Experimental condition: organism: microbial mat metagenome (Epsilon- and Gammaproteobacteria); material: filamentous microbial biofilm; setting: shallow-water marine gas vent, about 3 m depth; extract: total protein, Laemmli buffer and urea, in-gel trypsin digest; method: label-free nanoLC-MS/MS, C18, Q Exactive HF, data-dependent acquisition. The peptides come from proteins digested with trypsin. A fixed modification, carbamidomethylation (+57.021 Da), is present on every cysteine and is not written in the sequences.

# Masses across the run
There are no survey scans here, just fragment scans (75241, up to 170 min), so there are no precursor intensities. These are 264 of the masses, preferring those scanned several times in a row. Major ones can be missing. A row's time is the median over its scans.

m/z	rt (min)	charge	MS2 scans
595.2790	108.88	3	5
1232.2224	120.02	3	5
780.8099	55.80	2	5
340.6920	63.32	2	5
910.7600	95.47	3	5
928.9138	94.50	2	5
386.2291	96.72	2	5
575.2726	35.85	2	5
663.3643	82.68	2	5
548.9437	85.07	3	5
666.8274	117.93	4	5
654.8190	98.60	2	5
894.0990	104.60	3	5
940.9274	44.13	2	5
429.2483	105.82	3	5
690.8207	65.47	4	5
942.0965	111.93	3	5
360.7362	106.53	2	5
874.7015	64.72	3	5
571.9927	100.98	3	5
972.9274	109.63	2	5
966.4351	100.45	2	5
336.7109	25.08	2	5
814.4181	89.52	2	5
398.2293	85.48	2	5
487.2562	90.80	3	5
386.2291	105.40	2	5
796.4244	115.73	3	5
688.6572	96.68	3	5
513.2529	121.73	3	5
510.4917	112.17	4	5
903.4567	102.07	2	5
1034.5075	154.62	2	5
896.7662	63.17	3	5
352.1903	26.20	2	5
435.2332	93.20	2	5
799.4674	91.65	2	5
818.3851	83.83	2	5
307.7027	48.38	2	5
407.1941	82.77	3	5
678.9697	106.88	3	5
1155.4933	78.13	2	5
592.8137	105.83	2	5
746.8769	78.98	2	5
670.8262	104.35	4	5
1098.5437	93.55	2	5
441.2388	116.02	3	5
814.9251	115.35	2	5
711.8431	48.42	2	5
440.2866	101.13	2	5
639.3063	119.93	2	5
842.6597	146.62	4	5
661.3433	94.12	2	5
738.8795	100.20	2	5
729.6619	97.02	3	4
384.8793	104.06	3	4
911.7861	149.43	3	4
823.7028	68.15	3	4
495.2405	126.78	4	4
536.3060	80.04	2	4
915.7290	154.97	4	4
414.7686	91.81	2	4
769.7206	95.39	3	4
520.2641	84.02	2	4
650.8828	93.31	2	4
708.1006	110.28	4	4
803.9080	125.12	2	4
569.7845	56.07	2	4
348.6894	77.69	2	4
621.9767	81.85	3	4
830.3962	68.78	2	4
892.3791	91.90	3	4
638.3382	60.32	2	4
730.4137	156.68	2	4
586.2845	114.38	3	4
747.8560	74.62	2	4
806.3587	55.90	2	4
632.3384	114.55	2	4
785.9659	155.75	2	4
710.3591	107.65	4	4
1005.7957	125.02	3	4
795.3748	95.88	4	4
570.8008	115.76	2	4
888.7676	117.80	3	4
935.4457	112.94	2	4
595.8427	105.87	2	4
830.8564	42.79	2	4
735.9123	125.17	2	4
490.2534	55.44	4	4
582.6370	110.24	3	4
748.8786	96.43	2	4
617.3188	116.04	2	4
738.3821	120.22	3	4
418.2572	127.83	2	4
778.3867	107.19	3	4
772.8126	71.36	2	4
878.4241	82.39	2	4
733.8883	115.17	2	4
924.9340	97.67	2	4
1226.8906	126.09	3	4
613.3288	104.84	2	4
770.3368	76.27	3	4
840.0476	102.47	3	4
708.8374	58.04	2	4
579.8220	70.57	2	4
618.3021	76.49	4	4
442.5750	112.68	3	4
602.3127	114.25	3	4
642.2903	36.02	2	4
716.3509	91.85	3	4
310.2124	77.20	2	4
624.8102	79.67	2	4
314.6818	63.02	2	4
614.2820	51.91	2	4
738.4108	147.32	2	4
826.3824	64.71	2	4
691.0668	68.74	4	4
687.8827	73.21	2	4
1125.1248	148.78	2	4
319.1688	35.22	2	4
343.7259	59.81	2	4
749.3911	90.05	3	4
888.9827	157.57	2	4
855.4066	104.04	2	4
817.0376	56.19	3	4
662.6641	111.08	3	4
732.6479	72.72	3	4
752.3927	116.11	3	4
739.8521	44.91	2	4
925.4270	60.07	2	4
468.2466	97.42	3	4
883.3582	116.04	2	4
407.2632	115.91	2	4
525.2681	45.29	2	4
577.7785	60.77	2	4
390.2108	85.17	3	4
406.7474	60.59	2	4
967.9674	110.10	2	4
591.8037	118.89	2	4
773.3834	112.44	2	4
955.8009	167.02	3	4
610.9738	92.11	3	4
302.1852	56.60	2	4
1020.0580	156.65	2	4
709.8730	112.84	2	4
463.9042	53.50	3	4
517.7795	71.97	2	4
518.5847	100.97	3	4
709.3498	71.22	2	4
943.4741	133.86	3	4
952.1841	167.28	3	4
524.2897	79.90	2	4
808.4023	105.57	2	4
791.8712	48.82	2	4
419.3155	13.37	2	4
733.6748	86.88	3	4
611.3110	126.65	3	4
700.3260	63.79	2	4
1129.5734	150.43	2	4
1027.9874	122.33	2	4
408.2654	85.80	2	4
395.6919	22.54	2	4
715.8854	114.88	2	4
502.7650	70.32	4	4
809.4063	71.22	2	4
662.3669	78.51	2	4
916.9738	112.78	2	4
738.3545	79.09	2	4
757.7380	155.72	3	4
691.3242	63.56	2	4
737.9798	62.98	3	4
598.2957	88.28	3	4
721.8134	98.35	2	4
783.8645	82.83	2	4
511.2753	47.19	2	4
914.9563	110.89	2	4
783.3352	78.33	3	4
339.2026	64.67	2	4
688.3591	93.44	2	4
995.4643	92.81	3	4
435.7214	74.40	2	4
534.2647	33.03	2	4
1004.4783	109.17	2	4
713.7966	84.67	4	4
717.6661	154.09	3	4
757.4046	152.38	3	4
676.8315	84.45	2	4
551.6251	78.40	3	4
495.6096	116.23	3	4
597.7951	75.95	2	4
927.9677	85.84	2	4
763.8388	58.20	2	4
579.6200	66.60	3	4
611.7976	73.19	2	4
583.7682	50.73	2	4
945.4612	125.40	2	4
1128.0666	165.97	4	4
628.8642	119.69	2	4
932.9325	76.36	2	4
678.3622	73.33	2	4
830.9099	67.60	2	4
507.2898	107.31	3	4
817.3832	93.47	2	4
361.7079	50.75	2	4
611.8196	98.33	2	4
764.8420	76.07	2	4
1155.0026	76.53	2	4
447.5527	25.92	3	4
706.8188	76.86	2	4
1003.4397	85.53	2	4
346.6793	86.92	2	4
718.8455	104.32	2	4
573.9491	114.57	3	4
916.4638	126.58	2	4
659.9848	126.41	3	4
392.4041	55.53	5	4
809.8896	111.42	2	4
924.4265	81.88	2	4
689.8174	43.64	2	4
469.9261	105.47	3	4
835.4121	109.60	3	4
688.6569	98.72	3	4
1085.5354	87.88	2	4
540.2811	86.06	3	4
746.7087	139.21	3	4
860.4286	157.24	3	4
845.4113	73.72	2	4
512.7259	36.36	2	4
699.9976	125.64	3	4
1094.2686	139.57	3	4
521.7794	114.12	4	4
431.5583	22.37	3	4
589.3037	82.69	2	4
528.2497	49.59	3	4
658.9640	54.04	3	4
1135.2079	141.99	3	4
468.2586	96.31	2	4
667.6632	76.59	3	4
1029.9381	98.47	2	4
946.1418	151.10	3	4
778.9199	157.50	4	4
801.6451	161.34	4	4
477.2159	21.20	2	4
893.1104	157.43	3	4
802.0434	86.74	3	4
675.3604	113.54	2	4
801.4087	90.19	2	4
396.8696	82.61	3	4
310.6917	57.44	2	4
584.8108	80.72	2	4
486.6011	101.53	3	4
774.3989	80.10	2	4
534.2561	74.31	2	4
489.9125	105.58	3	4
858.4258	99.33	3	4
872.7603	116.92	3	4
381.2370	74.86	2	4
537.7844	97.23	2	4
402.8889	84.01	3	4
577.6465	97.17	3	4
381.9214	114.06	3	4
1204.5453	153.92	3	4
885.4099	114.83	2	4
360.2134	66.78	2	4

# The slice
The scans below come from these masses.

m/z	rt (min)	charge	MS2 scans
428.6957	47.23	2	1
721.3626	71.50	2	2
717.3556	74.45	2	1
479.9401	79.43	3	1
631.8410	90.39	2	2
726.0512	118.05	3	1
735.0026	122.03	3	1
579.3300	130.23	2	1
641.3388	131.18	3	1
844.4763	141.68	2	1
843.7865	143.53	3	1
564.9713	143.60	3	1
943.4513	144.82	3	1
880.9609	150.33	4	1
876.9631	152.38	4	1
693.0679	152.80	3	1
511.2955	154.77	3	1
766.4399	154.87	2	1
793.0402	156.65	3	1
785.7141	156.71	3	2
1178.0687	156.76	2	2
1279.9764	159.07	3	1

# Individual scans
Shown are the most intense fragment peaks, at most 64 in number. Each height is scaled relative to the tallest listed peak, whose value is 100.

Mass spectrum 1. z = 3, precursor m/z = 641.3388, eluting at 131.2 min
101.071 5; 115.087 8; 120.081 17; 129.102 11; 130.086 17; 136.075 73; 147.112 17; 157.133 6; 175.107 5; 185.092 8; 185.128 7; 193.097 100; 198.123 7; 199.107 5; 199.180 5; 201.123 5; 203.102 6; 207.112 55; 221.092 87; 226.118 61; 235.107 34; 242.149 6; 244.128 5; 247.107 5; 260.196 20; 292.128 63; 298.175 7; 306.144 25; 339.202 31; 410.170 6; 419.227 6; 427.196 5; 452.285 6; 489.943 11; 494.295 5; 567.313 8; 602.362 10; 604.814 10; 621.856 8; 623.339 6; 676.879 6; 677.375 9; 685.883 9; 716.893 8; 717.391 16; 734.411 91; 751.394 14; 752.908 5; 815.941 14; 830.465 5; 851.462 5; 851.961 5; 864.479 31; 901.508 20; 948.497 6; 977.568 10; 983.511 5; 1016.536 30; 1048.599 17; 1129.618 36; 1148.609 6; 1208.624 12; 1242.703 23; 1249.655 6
Matches: {"GYAYPQIIDAIDRGEIK": "99%"}
Peak annotations: 193.097 a2; 734.411 y13^2; 221.092 b2; 136.075 immonium Y; 292.128 b3; 226.118 int(PQ); 207.112 int(YA-CO); 1129.618 y10; 235.107 int(YA); 339.202 int(PQI); 1016.536 y9; 1242.703 y11; 901.508 y8; 260.196 y2; 130.086 y1-NH3; 147.112 y1; 717.391 y6; 815.941 y14^2; 129.102 y1-H2O; 602.362 y5; 677.375 y12-NH3^2; 685.883 y12^2; 567.313 int(PQIID); 621.856 y11^2; 185.128 int(AI); 198.123 int(PQ-CO); 676.879 y12-H2O^2; 157.133 int(AI-CO); 242.149 int(QI); 452.285 int(PQII); 851.961 y15^2 isotope; 101.071 immonium Q; 830.465 y7; 851.462 y15^2

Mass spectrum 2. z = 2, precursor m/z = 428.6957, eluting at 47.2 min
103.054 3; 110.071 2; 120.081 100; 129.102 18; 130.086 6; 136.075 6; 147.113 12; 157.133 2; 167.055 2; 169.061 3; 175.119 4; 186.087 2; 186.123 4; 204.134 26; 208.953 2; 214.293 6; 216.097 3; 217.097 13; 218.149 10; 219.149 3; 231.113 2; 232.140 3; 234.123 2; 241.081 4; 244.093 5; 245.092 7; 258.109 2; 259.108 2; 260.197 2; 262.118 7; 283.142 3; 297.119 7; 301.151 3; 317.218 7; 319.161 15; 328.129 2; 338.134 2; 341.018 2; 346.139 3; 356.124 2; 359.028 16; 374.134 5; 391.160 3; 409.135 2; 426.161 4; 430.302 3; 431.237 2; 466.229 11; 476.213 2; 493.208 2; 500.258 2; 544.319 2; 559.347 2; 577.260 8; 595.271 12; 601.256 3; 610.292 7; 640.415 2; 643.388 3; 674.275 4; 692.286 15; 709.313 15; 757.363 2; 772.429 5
Matches: {"FNEFDGK": "95%"}
Peak annotations: 120.081 immonium F; 204.134 y2; 129.102 y1-H2O; 319.161 y3; 709.313 y6; 692.286 y6-NH3; 147.113 y1; 595.271 y5; 466.229 y4; 577.260 y5-H2O; 262.118 b2; 245.092 b2-NH3; 130.086 y1-NH3; 374.134 b3-NH3; 244.093 int(NE); 186.123 y2-H2O; 391.160 b3; 216.097 int(NE-CO); 301.151 y3-H2O; 234.123 a2

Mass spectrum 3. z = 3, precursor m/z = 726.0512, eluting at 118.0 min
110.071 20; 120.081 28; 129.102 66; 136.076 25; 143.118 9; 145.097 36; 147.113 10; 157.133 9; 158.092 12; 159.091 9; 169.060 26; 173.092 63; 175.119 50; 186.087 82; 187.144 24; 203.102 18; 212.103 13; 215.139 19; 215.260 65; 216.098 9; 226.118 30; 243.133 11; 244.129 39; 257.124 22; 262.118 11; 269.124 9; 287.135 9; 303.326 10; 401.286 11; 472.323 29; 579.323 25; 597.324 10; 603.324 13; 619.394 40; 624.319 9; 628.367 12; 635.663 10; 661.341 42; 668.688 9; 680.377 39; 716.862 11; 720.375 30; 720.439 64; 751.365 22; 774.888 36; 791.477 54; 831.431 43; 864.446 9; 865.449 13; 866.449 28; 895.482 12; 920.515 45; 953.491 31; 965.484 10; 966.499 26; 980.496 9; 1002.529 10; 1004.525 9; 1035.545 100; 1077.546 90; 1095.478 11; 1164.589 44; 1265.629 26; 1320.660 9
Matches: {"TAVDKIDIDKPNWTFVASR": "99%"}
Peak annotations: 1077.546 y9; 173.092 b2; 175.119 y1; 831.431 y14^2; 680.377 y6; 774.888 y13^2; 145.097 a2; 953.491 b9-H2O; 720.375 precursor-NH3^3; 866.449 y7; 120.081 immonium F; 579.323 y5; 603.324 y10^2; 895.482 y15^2; 158.092 y1-NH3; 628.367 b6; 635.663 y16^3; 1002.529 y17^2; 980.496 y8; 159.091 immonium W; 1320.660 y11; 668.688 y17^3

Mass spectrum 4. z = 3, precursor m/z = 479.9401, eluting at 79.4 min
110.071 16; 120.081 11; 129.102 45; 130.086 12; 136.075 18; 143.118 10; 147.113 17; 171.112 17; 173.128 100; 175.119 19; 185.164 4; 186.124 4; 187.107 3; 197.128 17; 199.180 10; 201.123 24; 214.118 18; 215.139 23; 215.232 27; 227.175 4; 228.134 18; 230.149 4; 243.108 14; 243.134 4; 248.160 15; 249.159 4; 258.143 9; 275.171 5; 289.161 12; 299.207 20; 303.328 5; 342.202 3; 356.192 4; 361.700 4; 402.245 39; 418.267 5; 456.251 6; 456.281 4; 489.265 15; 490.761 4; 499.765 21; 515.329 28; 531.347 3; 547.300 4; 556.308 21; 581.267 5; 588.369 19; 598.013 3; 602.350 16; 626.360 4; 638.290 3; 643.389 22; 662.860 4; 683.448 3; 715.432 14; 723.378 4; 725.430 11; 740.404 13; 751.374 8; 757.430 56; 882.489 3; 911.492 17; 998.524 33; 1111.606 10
Matches: {"LGGVISGEHGIGITK": "50%", "LGGVISGEHGIGLTK": "50%"}
These differ only by I and L, which have the same mass.
Peak annotations (top candidate): 129.102 y1-H2O; 998.524 y10; 201.123 y4-NH3^2; 556.308 y11^2; 499.765 y10^2; 588.369 y6; 214.118 int(GGV); 228.134 b3; 147.113 y1; 171.112 b2; 911.492 y9; 110.071 immonium H; 248.160 y2; 130.086 y1-NH3; 725.430 y7; 1111.606 y11; 143.118 a2; 258.143 int(ISG); 456.251 y9^2; 418.267 y4; 490.761 y10-H2O^2; 230.149 y2-H2O; 662.860 y14^2; 547.300 y11-H2O^2; 531.347 y5

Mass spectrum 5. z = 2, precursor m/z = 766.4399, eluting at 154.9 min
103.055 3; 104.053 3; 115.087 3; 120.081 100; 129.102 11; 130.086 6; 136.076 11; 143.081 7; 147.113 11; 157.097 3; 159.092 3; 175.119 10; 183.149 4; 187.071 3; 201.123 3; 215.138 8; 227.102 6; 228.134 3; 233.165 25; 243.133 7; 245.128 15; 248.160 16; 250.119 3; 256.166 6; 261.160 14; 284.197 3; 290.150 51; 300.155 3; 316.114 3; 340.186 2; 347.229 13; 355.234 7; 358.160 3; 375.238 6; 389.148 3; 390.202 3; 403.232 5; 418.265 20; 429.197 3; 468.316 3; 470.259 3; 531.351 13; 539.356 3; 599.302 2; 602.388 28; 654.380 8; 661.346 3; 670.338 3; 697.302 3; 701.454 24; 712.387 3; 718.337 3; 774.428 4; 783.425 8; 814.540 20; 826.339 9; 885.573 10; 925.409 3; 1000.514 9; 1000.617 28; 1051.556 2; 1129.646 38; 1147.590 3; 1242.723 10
Matches: {"AAFLEDALVALAVTK": "99%"}
Peak annotations: 120.081 immonium F; 290.150 b3; 1129.646 y11; 602.388 y6; 233.165 int(FL-CO); 701.454 y7; 814.540 y8; 418.265 y4; 248.160 y2; 261.160 int(FL); 347.229 y3; 531.351 y5; 129.102 y1-H2O; 147.113 y1; 885.573 y9; 1242.723 y12; 215.138 int(LE-CO); 243.133 int(LE); 143.081 b2; 355.234 int(ALVA); 375.238 a4; 130.086 y1-NH3; 256.166 int(ALA); 403.232 b4; 358.160 int(LED); 201.123 int(VT); 115.087 a2; 390.202 int(FLE); 284.197 int(ALV); 187.071 int(DA); 300.155 int(DAL); 429.197 int(LEDA); 718.337 b7; 316.114 int(EDA)

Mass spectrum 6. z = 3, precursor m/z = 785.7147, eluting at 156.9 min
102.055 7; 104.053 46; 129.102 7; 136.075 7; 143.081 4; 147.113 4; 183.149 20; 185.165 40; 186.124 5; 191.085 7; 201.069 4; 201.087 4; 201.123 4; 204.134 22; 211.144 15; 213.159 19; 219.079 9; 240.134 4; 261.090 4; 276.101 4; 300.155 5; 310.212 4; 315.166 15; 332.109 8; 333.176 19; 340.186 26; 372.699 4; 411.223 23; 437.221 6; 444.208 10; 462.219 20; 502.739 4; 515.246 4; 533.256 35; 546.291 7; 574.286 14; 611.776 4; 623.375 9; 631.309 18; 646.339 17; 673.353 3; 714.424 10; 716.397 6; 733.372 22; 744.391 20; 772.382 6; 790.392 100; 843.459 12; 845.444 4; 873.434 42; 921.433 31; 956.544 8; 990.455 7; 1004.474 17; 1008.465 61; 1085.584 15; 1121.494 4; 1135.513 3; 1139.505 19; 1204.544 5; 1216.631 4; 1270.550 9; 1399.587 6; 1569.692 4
Matches: {"VLPIEAYGIEMMSMGSLAEEGK": "99%"}
Peak annotations: 790.392 y8; 1008.465 y10; 104.053 immonium M; 185.165 a2; 533.256 y5; 921.433 y9; 340.186 int(PIE); 411.223 int(PIEA); 733.372 y7; 204.134 y2; 183.149 int(LP-CO); 462.219 y4; 333.176 y3; 213.159 b2; 1139.505 y11; 631.309 int(PIEAYG); 646.339 y6; 315.166 y3-H2O; 1085.584 b10; 211.144 int(LP); 574.286 int(PIEAY); 843.459 b8; 444.208 y4-H2O; 219.079 int(MS); 1270.550 y12; 623.375 b6; 956.544 b9; 191.085 int(MS-CO); 102.055 immonium E; 136.075 immonium Y; 990.455 y10-H2O; 129.102 y1-H2O; 772.382 y8-H2O; 1399.587 y13; 186.124 y2-H2O; 300.155 int(GIE); 147.113 y1; 201.123 int(SL); 201.087 int(EA); 1216.631 b11; 310.212 b3; 201.069 int(MS-H2O); 515.246 y5-H2O; 1121.494 y11-H2O; 1569.692 y15; 276.101 int(SMG); 261.090 int(EM)

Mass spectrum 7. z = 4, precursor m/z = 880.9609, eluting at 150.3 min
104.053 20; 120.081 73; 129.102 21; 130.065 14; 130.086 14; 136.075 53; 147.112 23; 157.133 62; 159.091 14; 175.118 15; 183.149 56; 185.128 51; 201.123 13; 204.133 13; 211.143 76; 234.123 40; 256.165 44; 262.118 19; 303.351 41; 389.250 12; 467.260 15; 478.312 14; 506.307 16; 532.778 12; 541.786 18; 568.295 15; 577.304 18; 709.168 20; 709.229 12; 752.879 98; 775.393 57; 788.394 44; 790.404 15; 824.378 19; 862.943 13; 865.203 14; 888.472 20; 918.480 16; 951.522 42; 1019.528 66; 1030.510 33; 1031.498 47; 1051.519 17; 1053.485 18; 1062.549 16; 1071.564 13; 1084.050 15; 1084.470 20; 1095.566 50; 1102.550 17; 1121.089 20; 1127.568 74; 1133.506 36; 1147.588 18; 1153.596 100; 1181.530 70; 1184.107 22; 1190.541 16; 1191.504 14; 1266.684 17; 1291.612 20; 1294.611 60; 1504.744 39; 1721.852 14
Matches: {"VGVLHSLSGTMAISETTLKDTMLM[Oxidation]LIDEQNKK as its M+1 isotope": "70%", "VGVLHSLSGTMAISETTLKDTM[Oxidation]LMLIDEQNKK as its M+1 isotope": "20%"}
Positional isomers that this scan does not fully resolve.
Peak annotations (top candidate): 1153.596 b12; 1127.568 y19^2; 1019.528 y17^2; 1095.566 y19-CH4SO^2; 256.165 b3; 951.522 b10; 147.112 y1; 1184.107 y20^2; 129.102 a2; 104.053 immonium M; 541.786 b11^2; 577.304 b12^2; 1266.684 b13; 1062.549 b21-H2O^2; 918.480 y15^2; 506.307 b5; 1084.050 y18^2; 568.295 b12-H2O^2; 467.260 b10-H2O^2; 130.086 y1-NH3; 478.312 a5; 1071.564 b21^2; 532.778 b11-H2O^2; 389.250 y3

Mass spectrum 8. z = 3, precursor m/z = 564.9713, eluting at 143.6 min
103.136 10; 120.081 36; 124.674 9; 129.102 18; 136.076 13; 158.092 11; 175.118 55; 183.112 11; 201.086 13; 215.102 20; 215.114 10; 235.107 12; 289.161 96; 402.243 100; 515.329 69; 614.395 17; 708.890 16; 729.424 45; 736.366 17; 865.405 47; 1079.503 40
Matches: {"KYELMAEVDVLLGGR": "99%"}
Peak annotations: 402.243 y4; 289.161 y3; 515.329 y5; 175.118 y1; 865.405 b7; 729.424 y7; 1079.503 b9; 215.102 int(VD); 614.395 y6; 736.366 b6; 201.086 int(AE); 136.076 immonium Y; 158.092 y1-NH3; 215.114 y2-NH3

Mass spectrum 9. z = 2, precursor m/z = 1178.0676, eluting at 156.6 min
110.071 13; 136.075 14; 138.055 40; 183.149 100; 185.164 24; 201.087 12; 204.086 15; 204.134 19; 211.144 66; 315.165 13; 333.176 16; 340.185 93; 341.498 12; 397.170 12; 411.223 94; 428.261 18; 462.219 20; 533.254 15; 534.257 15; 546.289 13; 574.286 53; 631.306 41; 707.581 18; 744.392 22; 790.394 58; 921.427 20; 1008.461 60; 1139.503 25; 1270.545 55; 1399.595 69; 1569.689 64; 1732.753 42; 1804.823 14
The same neutral mass as scan 6, at another charge and at about the same time. Recurring here: that scan's y5, y8, y9, y10, y11, y12, y13 and y15.
Matches: {"VLPIEAYGIEMMSMGSLAEEGK": "99%"}
Peak annotations: 183.149 int(LP-CO); 411.223 int(PIEA); 340.185 int(PIE); 1399.595 y13; 211.144 int(LP); 1569.689 y15; 1008.461 y10; 790.394 y8; 1270.545 y12; 574.286 int(PIEAY); 1732.753 y16; 631.306 int(PIEAYG); 1139.503 y11; 185.164 a2; 921.427 y9; 462.219 y4; 204.134 y2; 333.176 y3; 533.254 y5; 136.075 immonium Y; 315.165 y3-H2O; 201.087 int(EA)

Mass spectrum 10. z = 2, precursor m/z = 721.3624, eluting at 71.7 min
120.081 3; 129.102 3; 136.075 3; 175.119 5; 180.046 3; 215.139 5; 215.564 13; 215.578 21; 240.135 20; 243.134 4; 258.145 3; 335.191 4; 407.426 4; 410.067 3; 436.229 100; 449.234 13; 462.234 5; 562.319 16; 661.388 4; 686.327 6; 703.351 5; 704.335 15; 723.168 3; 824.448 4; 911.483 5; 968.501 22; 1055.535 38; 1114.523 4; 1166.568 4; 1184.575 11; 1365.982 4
Matches: {"GSLESGSYVLNSTK": "99%"}
Peak annotations: 1055.535 y10; 968.501 y9; 240.135 b3-H2O; 562.319 y5; 449.234 y4; 1184.575 y11; 911.483 y8; 215.139 int(LE-CO); 1166.568 y11-H2O; 243.134 int(LE); 824.448 y7; 661.388 y6; 335.191 y3; 129.102 y1-H2O; 136.075 immonium Y; 258.145 b3

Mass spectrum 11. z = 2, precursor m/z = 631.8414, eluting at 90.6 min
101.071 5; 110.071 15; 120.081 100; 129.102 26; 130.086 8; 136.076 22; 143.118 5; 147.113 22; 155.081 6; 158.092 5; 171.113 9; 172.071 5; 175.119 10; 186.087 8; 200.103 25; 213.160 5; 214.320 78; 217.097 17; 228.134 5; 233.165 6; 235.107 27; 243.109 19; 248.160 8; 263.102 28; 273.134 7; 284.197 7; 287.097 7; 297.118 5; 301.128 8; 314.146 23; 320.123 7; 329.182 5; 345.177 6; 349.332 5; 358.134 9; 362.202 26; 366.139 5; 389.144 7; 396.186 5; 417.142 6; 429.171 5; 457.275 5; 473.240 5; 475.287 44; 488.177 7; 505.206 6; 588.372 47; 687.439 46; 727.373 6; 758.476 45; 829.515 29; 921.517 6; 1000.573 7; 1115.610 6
Matches: {"FDGNAAVILNTK": "99%"}
Peak annotations: 120.081 immonium F; 588.372 y5; 687.439 y6; 758.476 y7; 475.287 y4; 829.515 y8; 263.102 b2; 235.107 a2; 362.202 y3; 129.102 y1-H2O; 314.146 int(GNAA); 147.113 y1; 243.109 int(GNA); 171.113 int(AV); 358.134 int(DGNA); 130.086 y1-NH3; 186.087 int(NA); 248.160 y2; 287.097 int(DGN); 284.197 int(AVI); 1000.573 y10; 488.177 b5-NH3; 320.123 b3; 505.206 b5; 1115.610 y11; 345.177 y3-NH3; 417.142 b4-NH3; 457.275 y4-H2O; 172.071 int(GN); 158.092 int(NA-CO); 213.160 int(VI); 329.182 int(LNT); 228.134 int(LN); 143.118 int(AV-CO)

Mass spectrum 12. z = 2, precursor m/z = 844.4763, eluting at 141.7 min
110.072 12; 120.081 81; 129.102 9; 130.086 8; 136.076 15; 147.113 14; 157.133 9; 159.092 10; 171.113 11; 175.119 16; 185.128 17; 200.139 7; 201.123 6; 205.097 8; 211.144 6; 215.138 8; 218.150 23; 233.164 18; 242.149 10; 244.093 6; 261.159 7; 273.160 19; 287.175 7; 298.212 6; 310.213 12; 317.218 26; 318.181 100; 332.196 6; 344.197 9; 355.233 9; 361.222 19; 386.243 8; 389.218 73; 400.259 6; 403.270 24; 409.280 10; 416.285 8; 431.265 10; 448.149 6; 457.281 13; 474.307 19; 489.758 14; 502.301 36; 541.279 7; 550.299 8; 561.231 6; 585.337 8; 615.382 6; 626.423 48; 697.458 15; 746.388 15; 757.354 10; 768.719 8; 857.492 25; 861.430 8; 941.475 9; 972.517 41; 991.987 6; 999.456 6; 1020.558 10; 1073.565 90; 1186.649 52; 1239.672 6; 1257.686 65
Matches: {"IGFIALTDCAPIVVAK": "99%"}
Peak annotations: 318.181 b3; 1073.565 y10; 120.081 immonium F; 389.218 int(GFIA); 1257.686 y12; 1186.649 y11; 626.423 y6; 972.517 y9; 502.301 b5; 317.218 y3; 857.492 y8; 403.270 a4; 218.150 y2; 474.307 a5; 233.164 int(FI-CO); 185.128 int(IA); 697.458 y7; 147.113 y1; 310.213 int(PIV); 171.113 b2; 431.265 b4; 409.280 int(PIVV); 129.102 y1-H2O; 157.133 int(IA-CO); 205.097 int(GF); 130.086 y1-NH3; 416.285 y4; 215.138 int(LT); 200.139 y2-H2O; 261.159 int(FI); 1239.672 y12-H2O; 448.149 int(TDCA); 201.123 y2-NH3; 298.212 int(IAL); 332.196 int(FIA); 211.144 int(PI); 615.382 b6

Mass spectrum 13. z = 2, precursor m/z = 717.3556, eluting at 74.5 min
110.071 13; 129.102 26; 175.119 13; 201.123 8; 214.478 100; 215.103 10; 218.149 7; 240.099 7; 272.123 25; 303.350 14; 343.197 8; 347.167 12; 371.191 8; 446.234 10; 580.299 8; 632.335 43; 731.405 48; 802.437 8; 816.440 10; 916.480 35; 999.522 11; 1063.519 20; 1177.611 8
Matches: {"VDGVM[Oxidation]NAVSVVGDR": "99%"}
Peak annotations: 731.405 y7; 632.335 y6; 916.480 y9; 272.123 b3; 1063.519 y10; 175.119 y1; 347.167 y3; 999.522 y10-CH4SO; 215.103 b2; 446.234 y4; 343.197 a4; 371.191 b4; 802.437 y8

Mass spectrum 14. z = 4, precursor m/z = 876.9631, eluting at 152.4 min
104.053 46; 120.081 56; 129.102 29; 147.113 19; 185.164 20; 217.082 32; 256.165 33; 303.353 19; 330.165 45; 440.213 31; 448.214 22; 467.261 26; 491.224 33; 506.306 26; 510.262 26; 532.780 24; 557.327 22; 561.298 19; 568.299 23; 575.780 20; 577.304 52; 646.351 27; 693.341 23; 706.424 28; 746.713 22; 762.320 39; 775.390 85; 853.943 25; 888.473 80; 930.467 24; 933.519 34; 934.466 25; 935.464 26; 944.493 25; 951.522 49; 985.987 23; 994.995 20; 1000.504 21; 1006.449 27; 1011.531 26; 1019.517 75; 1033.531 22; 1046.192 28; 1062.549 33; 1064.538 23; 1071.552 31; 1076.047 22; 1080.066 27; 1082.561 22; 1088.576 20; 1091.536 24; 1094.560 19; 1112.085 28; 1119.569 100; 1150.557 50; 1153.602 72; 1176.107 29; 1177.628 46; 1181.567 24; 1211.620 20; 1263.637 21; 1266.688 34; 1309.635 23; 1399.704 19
Matches: {"VGVLHSLSGTMAISETTLKDTMLMLIDEQNKK as its M+1 isotope": "90%"}
Peak annotations: 1119.569 y19^2; 1153.602 b12; 577.304 b12^2; 951.522 b10; 104.053 immonium M; 330.165 int(ISE); 1266.688 b13; 933.519 b10-H2O; 1062.549 b21-H2O^2; 256.165 b3; 217.082 int(SE); 1071.552 b21^2; 129.102 a2; 1176.107 y20^2; 706.424 b7; 646.351 y5; 506.306 b5; 467.261 b10-H2O^2; 1011.531 y17^2; 853.943 y14^2; 532.780 b11-H2O^2; 568.299 b12-H2O^2; 1076.047 y18^2; 1082.561 b11; 746.713 y19^3; 1211.620 y21^2; 147.113 y1; 1399.704 y25^2

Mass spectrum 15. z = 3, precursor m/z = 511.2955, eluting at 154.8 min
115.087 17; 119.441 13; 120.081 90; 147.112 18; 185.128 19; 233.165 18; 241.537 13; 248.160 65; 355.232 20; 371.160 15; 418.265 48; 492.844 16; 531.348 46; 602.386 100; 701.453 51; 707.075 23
Same neutral mass as scan 5, at another charge and at about the same time. The peaks in common include that scan's y1, y2, y4, y5, y6 and y7.
Matches: {"AAFLEDALVALAVTK": "90%"}
Peak annotations: 602.386 y6; 120.081 immonium F; 248.160 y2; 701.453 y7; 418.265 y4; 531.348 y5; 355.232 int(ALVA); 185.128 int(AL); 147.112 y1; 115.087 a2

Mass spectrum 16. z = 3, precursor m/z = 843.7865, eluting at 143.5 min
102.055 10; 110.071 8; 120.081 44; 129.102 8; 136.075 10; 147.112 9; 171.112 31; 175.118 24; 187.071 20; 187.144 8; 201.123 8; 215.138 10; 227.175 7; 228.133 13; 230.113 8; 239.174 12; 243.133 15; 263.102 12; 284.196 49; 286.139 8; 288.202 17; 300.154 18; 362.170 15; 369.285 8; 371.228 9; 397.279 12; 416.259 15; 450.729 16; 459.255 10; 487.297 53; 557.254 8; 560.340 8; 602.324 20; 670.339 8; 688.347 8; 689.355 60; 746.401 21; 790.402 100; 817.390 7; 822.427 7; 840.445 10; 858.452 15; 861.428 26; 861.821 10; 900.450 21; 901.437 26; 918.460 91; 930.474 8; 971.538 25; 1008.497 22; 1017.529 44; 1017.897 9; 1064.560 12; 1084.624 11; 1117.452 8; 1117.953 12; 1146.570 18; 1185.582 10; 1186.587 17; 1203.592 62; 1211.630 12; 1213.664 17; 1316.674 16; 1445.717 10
Matches: {"VAILSTGSELLELGEVQTSDAQIR": "99%"}
Peak annotations: 790.402 y7; 918.460 y8; 1203.592 y11; 689.355 y6; 487.297 y4; 284.196 b3; 1017.529 y9; 171.112 b2; 901.437 y8-NH3; 971.538 b10; 175.118 y1; 900.450 y8-H2O; 602.324 y5; 187.071 int(GE); 300.154 int(ELG); 1146.570 y10; 288.202 y2; 1213.664 b12; 450.729 y8-H2O^2; 1316.674 y12; 416.259 y3; 858.452 b9; 243.133 int(EL); 228.133 int(VQ); 397.279 b4; 1084.624 b11; 1185.582 y11-H2O; 840.445 b9-H2O; 215.138 int(EL-CO); 1445.717 y13; 102.055 immonium E; 286.139 int(GEV); 230.113 int(QT); 201.123 int(LS); 369.285 a4; 227.175 int(IL)

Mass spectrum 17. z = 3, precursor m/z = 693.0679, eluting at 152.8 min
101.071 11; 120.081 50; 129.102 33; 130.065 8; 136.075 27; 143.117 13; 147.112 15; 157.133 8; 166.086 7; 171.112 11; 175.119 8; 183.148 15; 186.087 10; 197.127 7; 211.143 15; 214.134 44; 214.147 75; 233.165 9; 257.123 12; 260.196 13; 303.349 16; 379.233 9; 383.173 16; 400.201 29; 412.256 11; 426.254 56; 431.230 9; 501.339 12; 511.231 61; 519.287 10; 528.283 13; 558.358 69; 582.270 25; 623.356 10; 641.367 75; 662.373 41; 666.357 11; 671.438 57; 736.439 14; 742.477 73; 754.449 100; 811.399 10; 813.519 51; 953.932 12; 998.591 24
Matches: {"LPLSVMIPPMGQAALGIQIK": "99%"}
Peak annotations: 754.449 b7; 641.367 b6; 742.477 y7; 558.358 y5; 511.231 int(PPMGQ); 671.438 y6; 813.519 y8; 662.373 y13^2; 129.102 y1-H2O; 582.270 int(PPMGQA); 998.591 y10; 383.173 int(PPMG); 183.148 a2; 147.112 y1; 211.143 b2; 736.439 b7-H2O; 528.283 int(PLSVM); 143.117 int(LG-CO); 260.196 y2; 257.123 int(GQA); 501.339 y4; 171.112 int(LG); 101.071 immonium Q; 412.256 int(LGIQ); 186.087 int(GQ); 623.356 b6-H2O; 431.230 int(LSVM)

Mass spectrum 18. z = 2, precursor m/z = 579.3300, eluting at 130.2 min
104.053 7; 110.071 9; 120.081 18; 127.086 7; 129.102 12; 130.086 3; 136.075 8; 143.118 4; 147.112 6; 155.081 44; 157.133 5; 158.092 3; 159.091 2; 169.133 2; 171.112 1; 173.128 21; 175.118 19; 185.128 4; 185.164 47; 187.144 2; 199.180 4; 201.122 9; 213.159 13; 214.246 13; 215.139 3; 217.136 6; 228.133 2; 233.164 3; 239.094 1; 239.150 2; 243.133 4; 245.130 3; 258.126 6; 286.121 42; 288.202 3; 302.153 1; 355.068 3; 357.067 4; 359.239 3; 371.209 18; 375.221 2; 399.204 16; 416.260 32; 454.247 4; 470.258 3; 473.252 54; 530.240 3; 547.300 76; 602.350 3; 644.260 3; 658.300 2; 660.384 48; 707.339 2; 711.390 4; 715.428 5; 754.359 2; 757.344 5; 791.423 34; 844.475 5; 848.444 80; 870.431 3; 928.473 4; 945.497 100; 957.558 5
Matches: {"IVPGMIMGALR": "75%", "IVPGMLMGALR": "25%"}
These differ only by I and L, which have the same mass.
Peak annotations (top candidate): 945.497 y9; 848.444 y8; 547.300 y5; 473.252 y9^2; 660.384 y6; 185.164 a2; 155.081 int(PG); 286.121 int(PGM); 791.423 y7; 416.260 y4; 175.118 y1; 399.204 int(PGMI); 213.159 b2; 104.053 immonium M; 127.086 int(PG-CO); 217.136 int(MI-CO); 157.133 int(AL-CO); 928.473 y9-NH3; 185.128 int(AL); 245.130 int(MI); 359.239 y3; 158.092 y1-NH3; 288.202 y2; 530.240 int(PGMIM); 302.153 int(GMI)
Looks chimeric with: DRGEDALIIYDDLTK (3+, m/z 579.63): 147.112 y1; 644.260 b6; 754.359 y6; 757.344 b7; 870.431 b8

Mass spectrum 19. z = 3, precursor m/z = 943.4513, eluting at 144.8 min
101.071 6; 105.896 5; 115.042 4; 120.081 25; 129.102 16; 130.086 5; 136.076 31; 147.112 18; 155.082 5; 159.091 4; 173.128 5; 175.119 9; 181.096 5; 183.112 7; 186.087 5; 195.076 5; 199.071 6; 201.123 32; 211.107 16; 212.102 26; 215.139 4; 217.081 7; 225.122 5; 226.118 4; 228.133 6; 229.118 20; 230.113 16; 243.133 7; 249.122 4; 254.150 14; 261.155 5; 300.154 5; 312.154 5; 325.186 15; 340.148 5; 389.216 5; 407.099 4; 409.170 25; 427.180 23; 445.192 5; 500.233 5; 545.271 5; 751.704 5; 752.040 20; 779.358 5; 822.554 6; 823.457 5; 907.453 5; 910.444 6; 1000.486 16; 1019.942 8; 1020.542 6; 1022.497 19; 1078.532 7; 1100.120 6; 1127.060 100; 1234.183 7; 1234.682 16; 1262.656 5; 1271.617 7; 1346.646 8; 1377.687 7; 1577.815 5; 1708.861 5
Matches: {"EVESMPGVYQMSIDEILKECD[Methyl]TLK": "60%", "EVESMPGVYQMSIDEILKE[Methyl]CDTLK": "25%"}
Positional isomers that this scan does not fully resolve.
Peak annotations (top candidate): 1127.060 y19^2; 201.123 a2; 136.076 immonium Y; 427.180 b4-H2O; 229.118 b2; 147.112 y1; 129.102 y1-H2O; 211.107 b2-H2O; 1000.486 y16^2; 254.150 int(PGV); 1078.532 y18^2; 243.133 int(EI); 217.081 int(ES); 1377.687 y11; 1020.542 y8; 199.071 int(ES-H2O); 101.071 immonium Q; 910.444 y15-NH3^2; 1577.815 y13; 545.271 int(PGVYQ); 907.453 y7; 1262.656 y10; 130.086 y1-NH3; 225.122 int(EI-H2O); 779.358 y6; 155.082 int(PG); 340.148 b3-H2O; 445.192 b4; 215.139 int(TL)

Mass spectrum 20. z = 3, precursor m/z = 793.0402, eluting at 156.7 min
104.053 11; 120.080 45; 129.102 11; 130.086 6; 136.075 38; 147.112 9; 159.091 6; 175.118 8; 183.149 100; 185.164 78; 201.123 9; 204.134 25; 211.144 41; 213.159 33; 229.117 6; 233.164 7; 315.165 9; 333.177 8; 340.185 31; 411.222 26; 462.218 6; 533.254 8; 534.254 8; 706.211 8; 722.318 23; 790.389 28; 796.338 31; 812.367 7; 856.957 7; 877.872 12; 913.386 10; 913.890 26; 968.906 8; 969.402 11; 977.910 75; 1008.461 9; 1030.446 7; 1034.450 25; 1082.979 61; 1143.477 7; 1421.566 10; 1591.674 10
Against scan 6, the neutral mass is about 21.98 Da heavier. Recurring here: scan 6's b2, y1, y2, y3, y4, y5, y8 and y10. Moved by the same mass: scan 6's y13 to 1421.566, y15 to 1591.674.
Matches: {"VLPIEAYGIEMMSMGSLAEEGK with a sodium ion in place of a proton (+21.982 Da); the site is not settled": "90%"}
Peak annotations: 183.149 int(LP-CO); 185.164 a2; 977.910 y18^2; 1082.979 y20^2; 211.144 int(LP); 136.075 immonium Y; 213.159 b2; 340.185 int(PIE); 796.338 y15^2; 790.389 y8; 411.222 int(PIEA); 1034.450 y19^2; 204.134 y2; 722.318 y20^3; 877.872 y16^2; 969.402 y18-NH3^2; 129.102 y1-H2O; 104.053 immonium M; 1421.566 y13; 913.386 y17^2; 1591.674 y15; 1008.461 y10; 315.165 y3-H2O; 201.123 int(SL); 147.112 y1; 533.254 y5; 333.177 y3; 968.906 y18-H2O^2; 462.218 y4; 130.086 y1-NH3

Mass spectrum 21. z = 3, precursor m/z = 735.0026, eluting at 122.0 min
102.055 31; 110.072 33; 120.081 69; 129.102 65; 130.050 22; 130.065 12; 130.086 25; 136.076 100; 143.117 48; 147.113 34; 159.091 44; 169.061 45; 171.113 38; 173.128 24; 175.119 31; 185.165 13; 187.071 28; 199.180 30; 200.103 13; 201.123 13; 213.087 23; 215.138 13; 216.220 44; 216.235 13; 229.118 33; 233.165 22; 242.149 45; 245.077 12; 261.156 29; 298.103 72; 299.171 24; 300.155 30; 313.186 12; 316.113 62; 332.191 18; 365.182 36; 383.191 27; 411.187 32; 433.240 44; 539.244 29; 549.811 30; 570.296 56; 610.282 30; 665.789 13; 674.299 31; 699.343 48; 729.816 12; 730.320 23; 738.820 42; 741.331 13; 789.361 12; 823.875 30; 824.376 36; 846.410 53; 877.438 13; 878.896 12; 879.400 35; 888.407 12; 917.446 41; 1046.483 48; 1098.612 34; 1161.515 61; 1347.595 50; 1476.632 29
Matches: {"EGELQAVEWDEAFEHTANK": "99%"}
Peak annotations: 298.103 b3-H2O; 120.081 immonium F; 129.102 y1-H2O; 316.113 b3; 1161.515 y10; 570.296 y5; 846.410 y7; 1347.595 y11; 143.117 int(AV-CO); 1046.483 y9; 699.343 y6; 242.149 int(LQ); 169.061 b2-H2O; 433.240 y4; 159.091 immonium W; 738.820 y12^2; 917.446 y8; 171.113 int(AV); 824.376 y14^2 isotope; 879.400 y15-NH3^2; 147.113 y1; 110.072 immonium H; 229.118 int(VE); 411.187 b4-H2O; 674.299 y11^2; 102.055 a1; 300.155 int(GEL); 823.875 y14^2; 610.282 b6-H2O; 261.156 y2; 1476.632 y12; 539.244 b5-H2O; 187.071 b2; 130.086 y1-NH3; 299.171 int(QAV); 332.191 y3; 665.789 y11-NH3^2; 200.103 int(QA); 201.123 int(VE-CO); 878.896 y15-H2O^2; 313.186 int(LQA); 729.816 y12-H2O^2; 245.077 int(DE)

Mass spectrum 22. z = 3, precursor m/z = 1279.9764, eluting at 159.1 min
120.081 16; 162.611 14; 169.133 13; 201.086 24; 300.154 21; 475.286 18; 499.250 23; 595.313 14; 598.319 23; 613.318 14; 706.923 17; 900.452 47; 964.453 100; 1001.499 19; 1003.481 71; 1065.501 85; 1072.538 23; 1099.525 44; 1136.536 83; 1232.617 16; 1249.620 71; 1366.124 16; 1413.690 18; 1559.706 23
Matches: {"AAGADLVGSDELIEAIQAGNIDFDTVIATPNMM[Oxidation]GTLGK as its M+3 isotope": "20%", "AAGADLVGSDELIEAIQAGNIDFDTVIATPNM[Oxidation]MGTLGK as its M+3 isotope": "20%", "AAGADIVGSDELIEAIQAGNIDFDTVIATPNM[Oxidation]MGTLGK as its M+3 isotope": "20%"}
Peak annotations (top candidate): 964.453 y9; 1065.501 y10; 1136.536 y11; 1249.620 y12; 900.452 y9-CH4SO; 1099.525 b12; 201.086 int(EA); 598.319 b7; 1072.538 y11-CH4SO; 499.250 b6; 300.154 int(ADL); 1001.499 y10-CH4SO; 475.286 y5; 120.081 immonium F

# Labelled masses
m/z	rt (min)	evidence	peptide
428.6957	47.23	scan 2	FNEFDGK
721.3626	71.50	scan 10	GSLESGSYVLNSTK
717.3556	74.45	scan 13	VDGVM[Oxidation]NAVSVVGDR
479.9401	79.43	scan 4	LGGVISGEHGIGITK (I or L uncertain)
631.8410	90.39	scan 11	FDGNAAVILNTK
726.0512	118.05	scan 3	TAVDKIDIDKPNWTFVASR
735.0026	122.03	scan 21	EGELQAVEWDEAFEHTANK
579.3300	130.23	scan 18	IVPGMIMGALR (I or L uncertain)
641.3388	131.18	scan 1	GYAYPQIIDAIDRGEIK
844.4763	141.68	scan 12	IGFIALTDCAPIVVAK
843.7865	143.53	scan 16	VAILSTGSELLELGEVQTSDAQIR
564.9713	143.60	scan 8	KYELMAEVDVLLGGR
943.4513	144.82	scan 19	EVESMPGVYQMSIDEILKECD[Methyl]TLK (site uncertain)
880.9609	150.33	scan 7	VGVLHSLSGTMAISETTLKDTMLM[Oxidation]LIDEQNKK as its M+1 isotope (site uncertain)
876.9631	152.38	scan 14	VGVLHSLSGTMAISETTLKDTMLMLIDEQNKK as its M+1 isotope
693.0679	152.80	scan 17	LPLSVMIPPMGQAALGIQIK
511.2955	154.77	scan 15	AAFLEDALVALAVTK
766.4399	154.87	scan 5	AAFLEDALVALAVTK
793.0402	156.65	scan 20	VLPIEAYGIEMMSMGSLAEEGK, carrying a sodium ion in place of a proton (+21.982 Da) at an undetermined site
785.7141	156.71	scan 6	VLPIEAYGIEMMSMGSLAEEGK
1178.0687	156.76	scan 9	VLPIEAYGIEMMSMGSLAEEGK
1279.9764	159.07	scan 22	AAGADLVGSDELIEAIQAGNIDFDTVIATPNMM[Oxidation]GTLGK as its M+3 isotope (only a guess)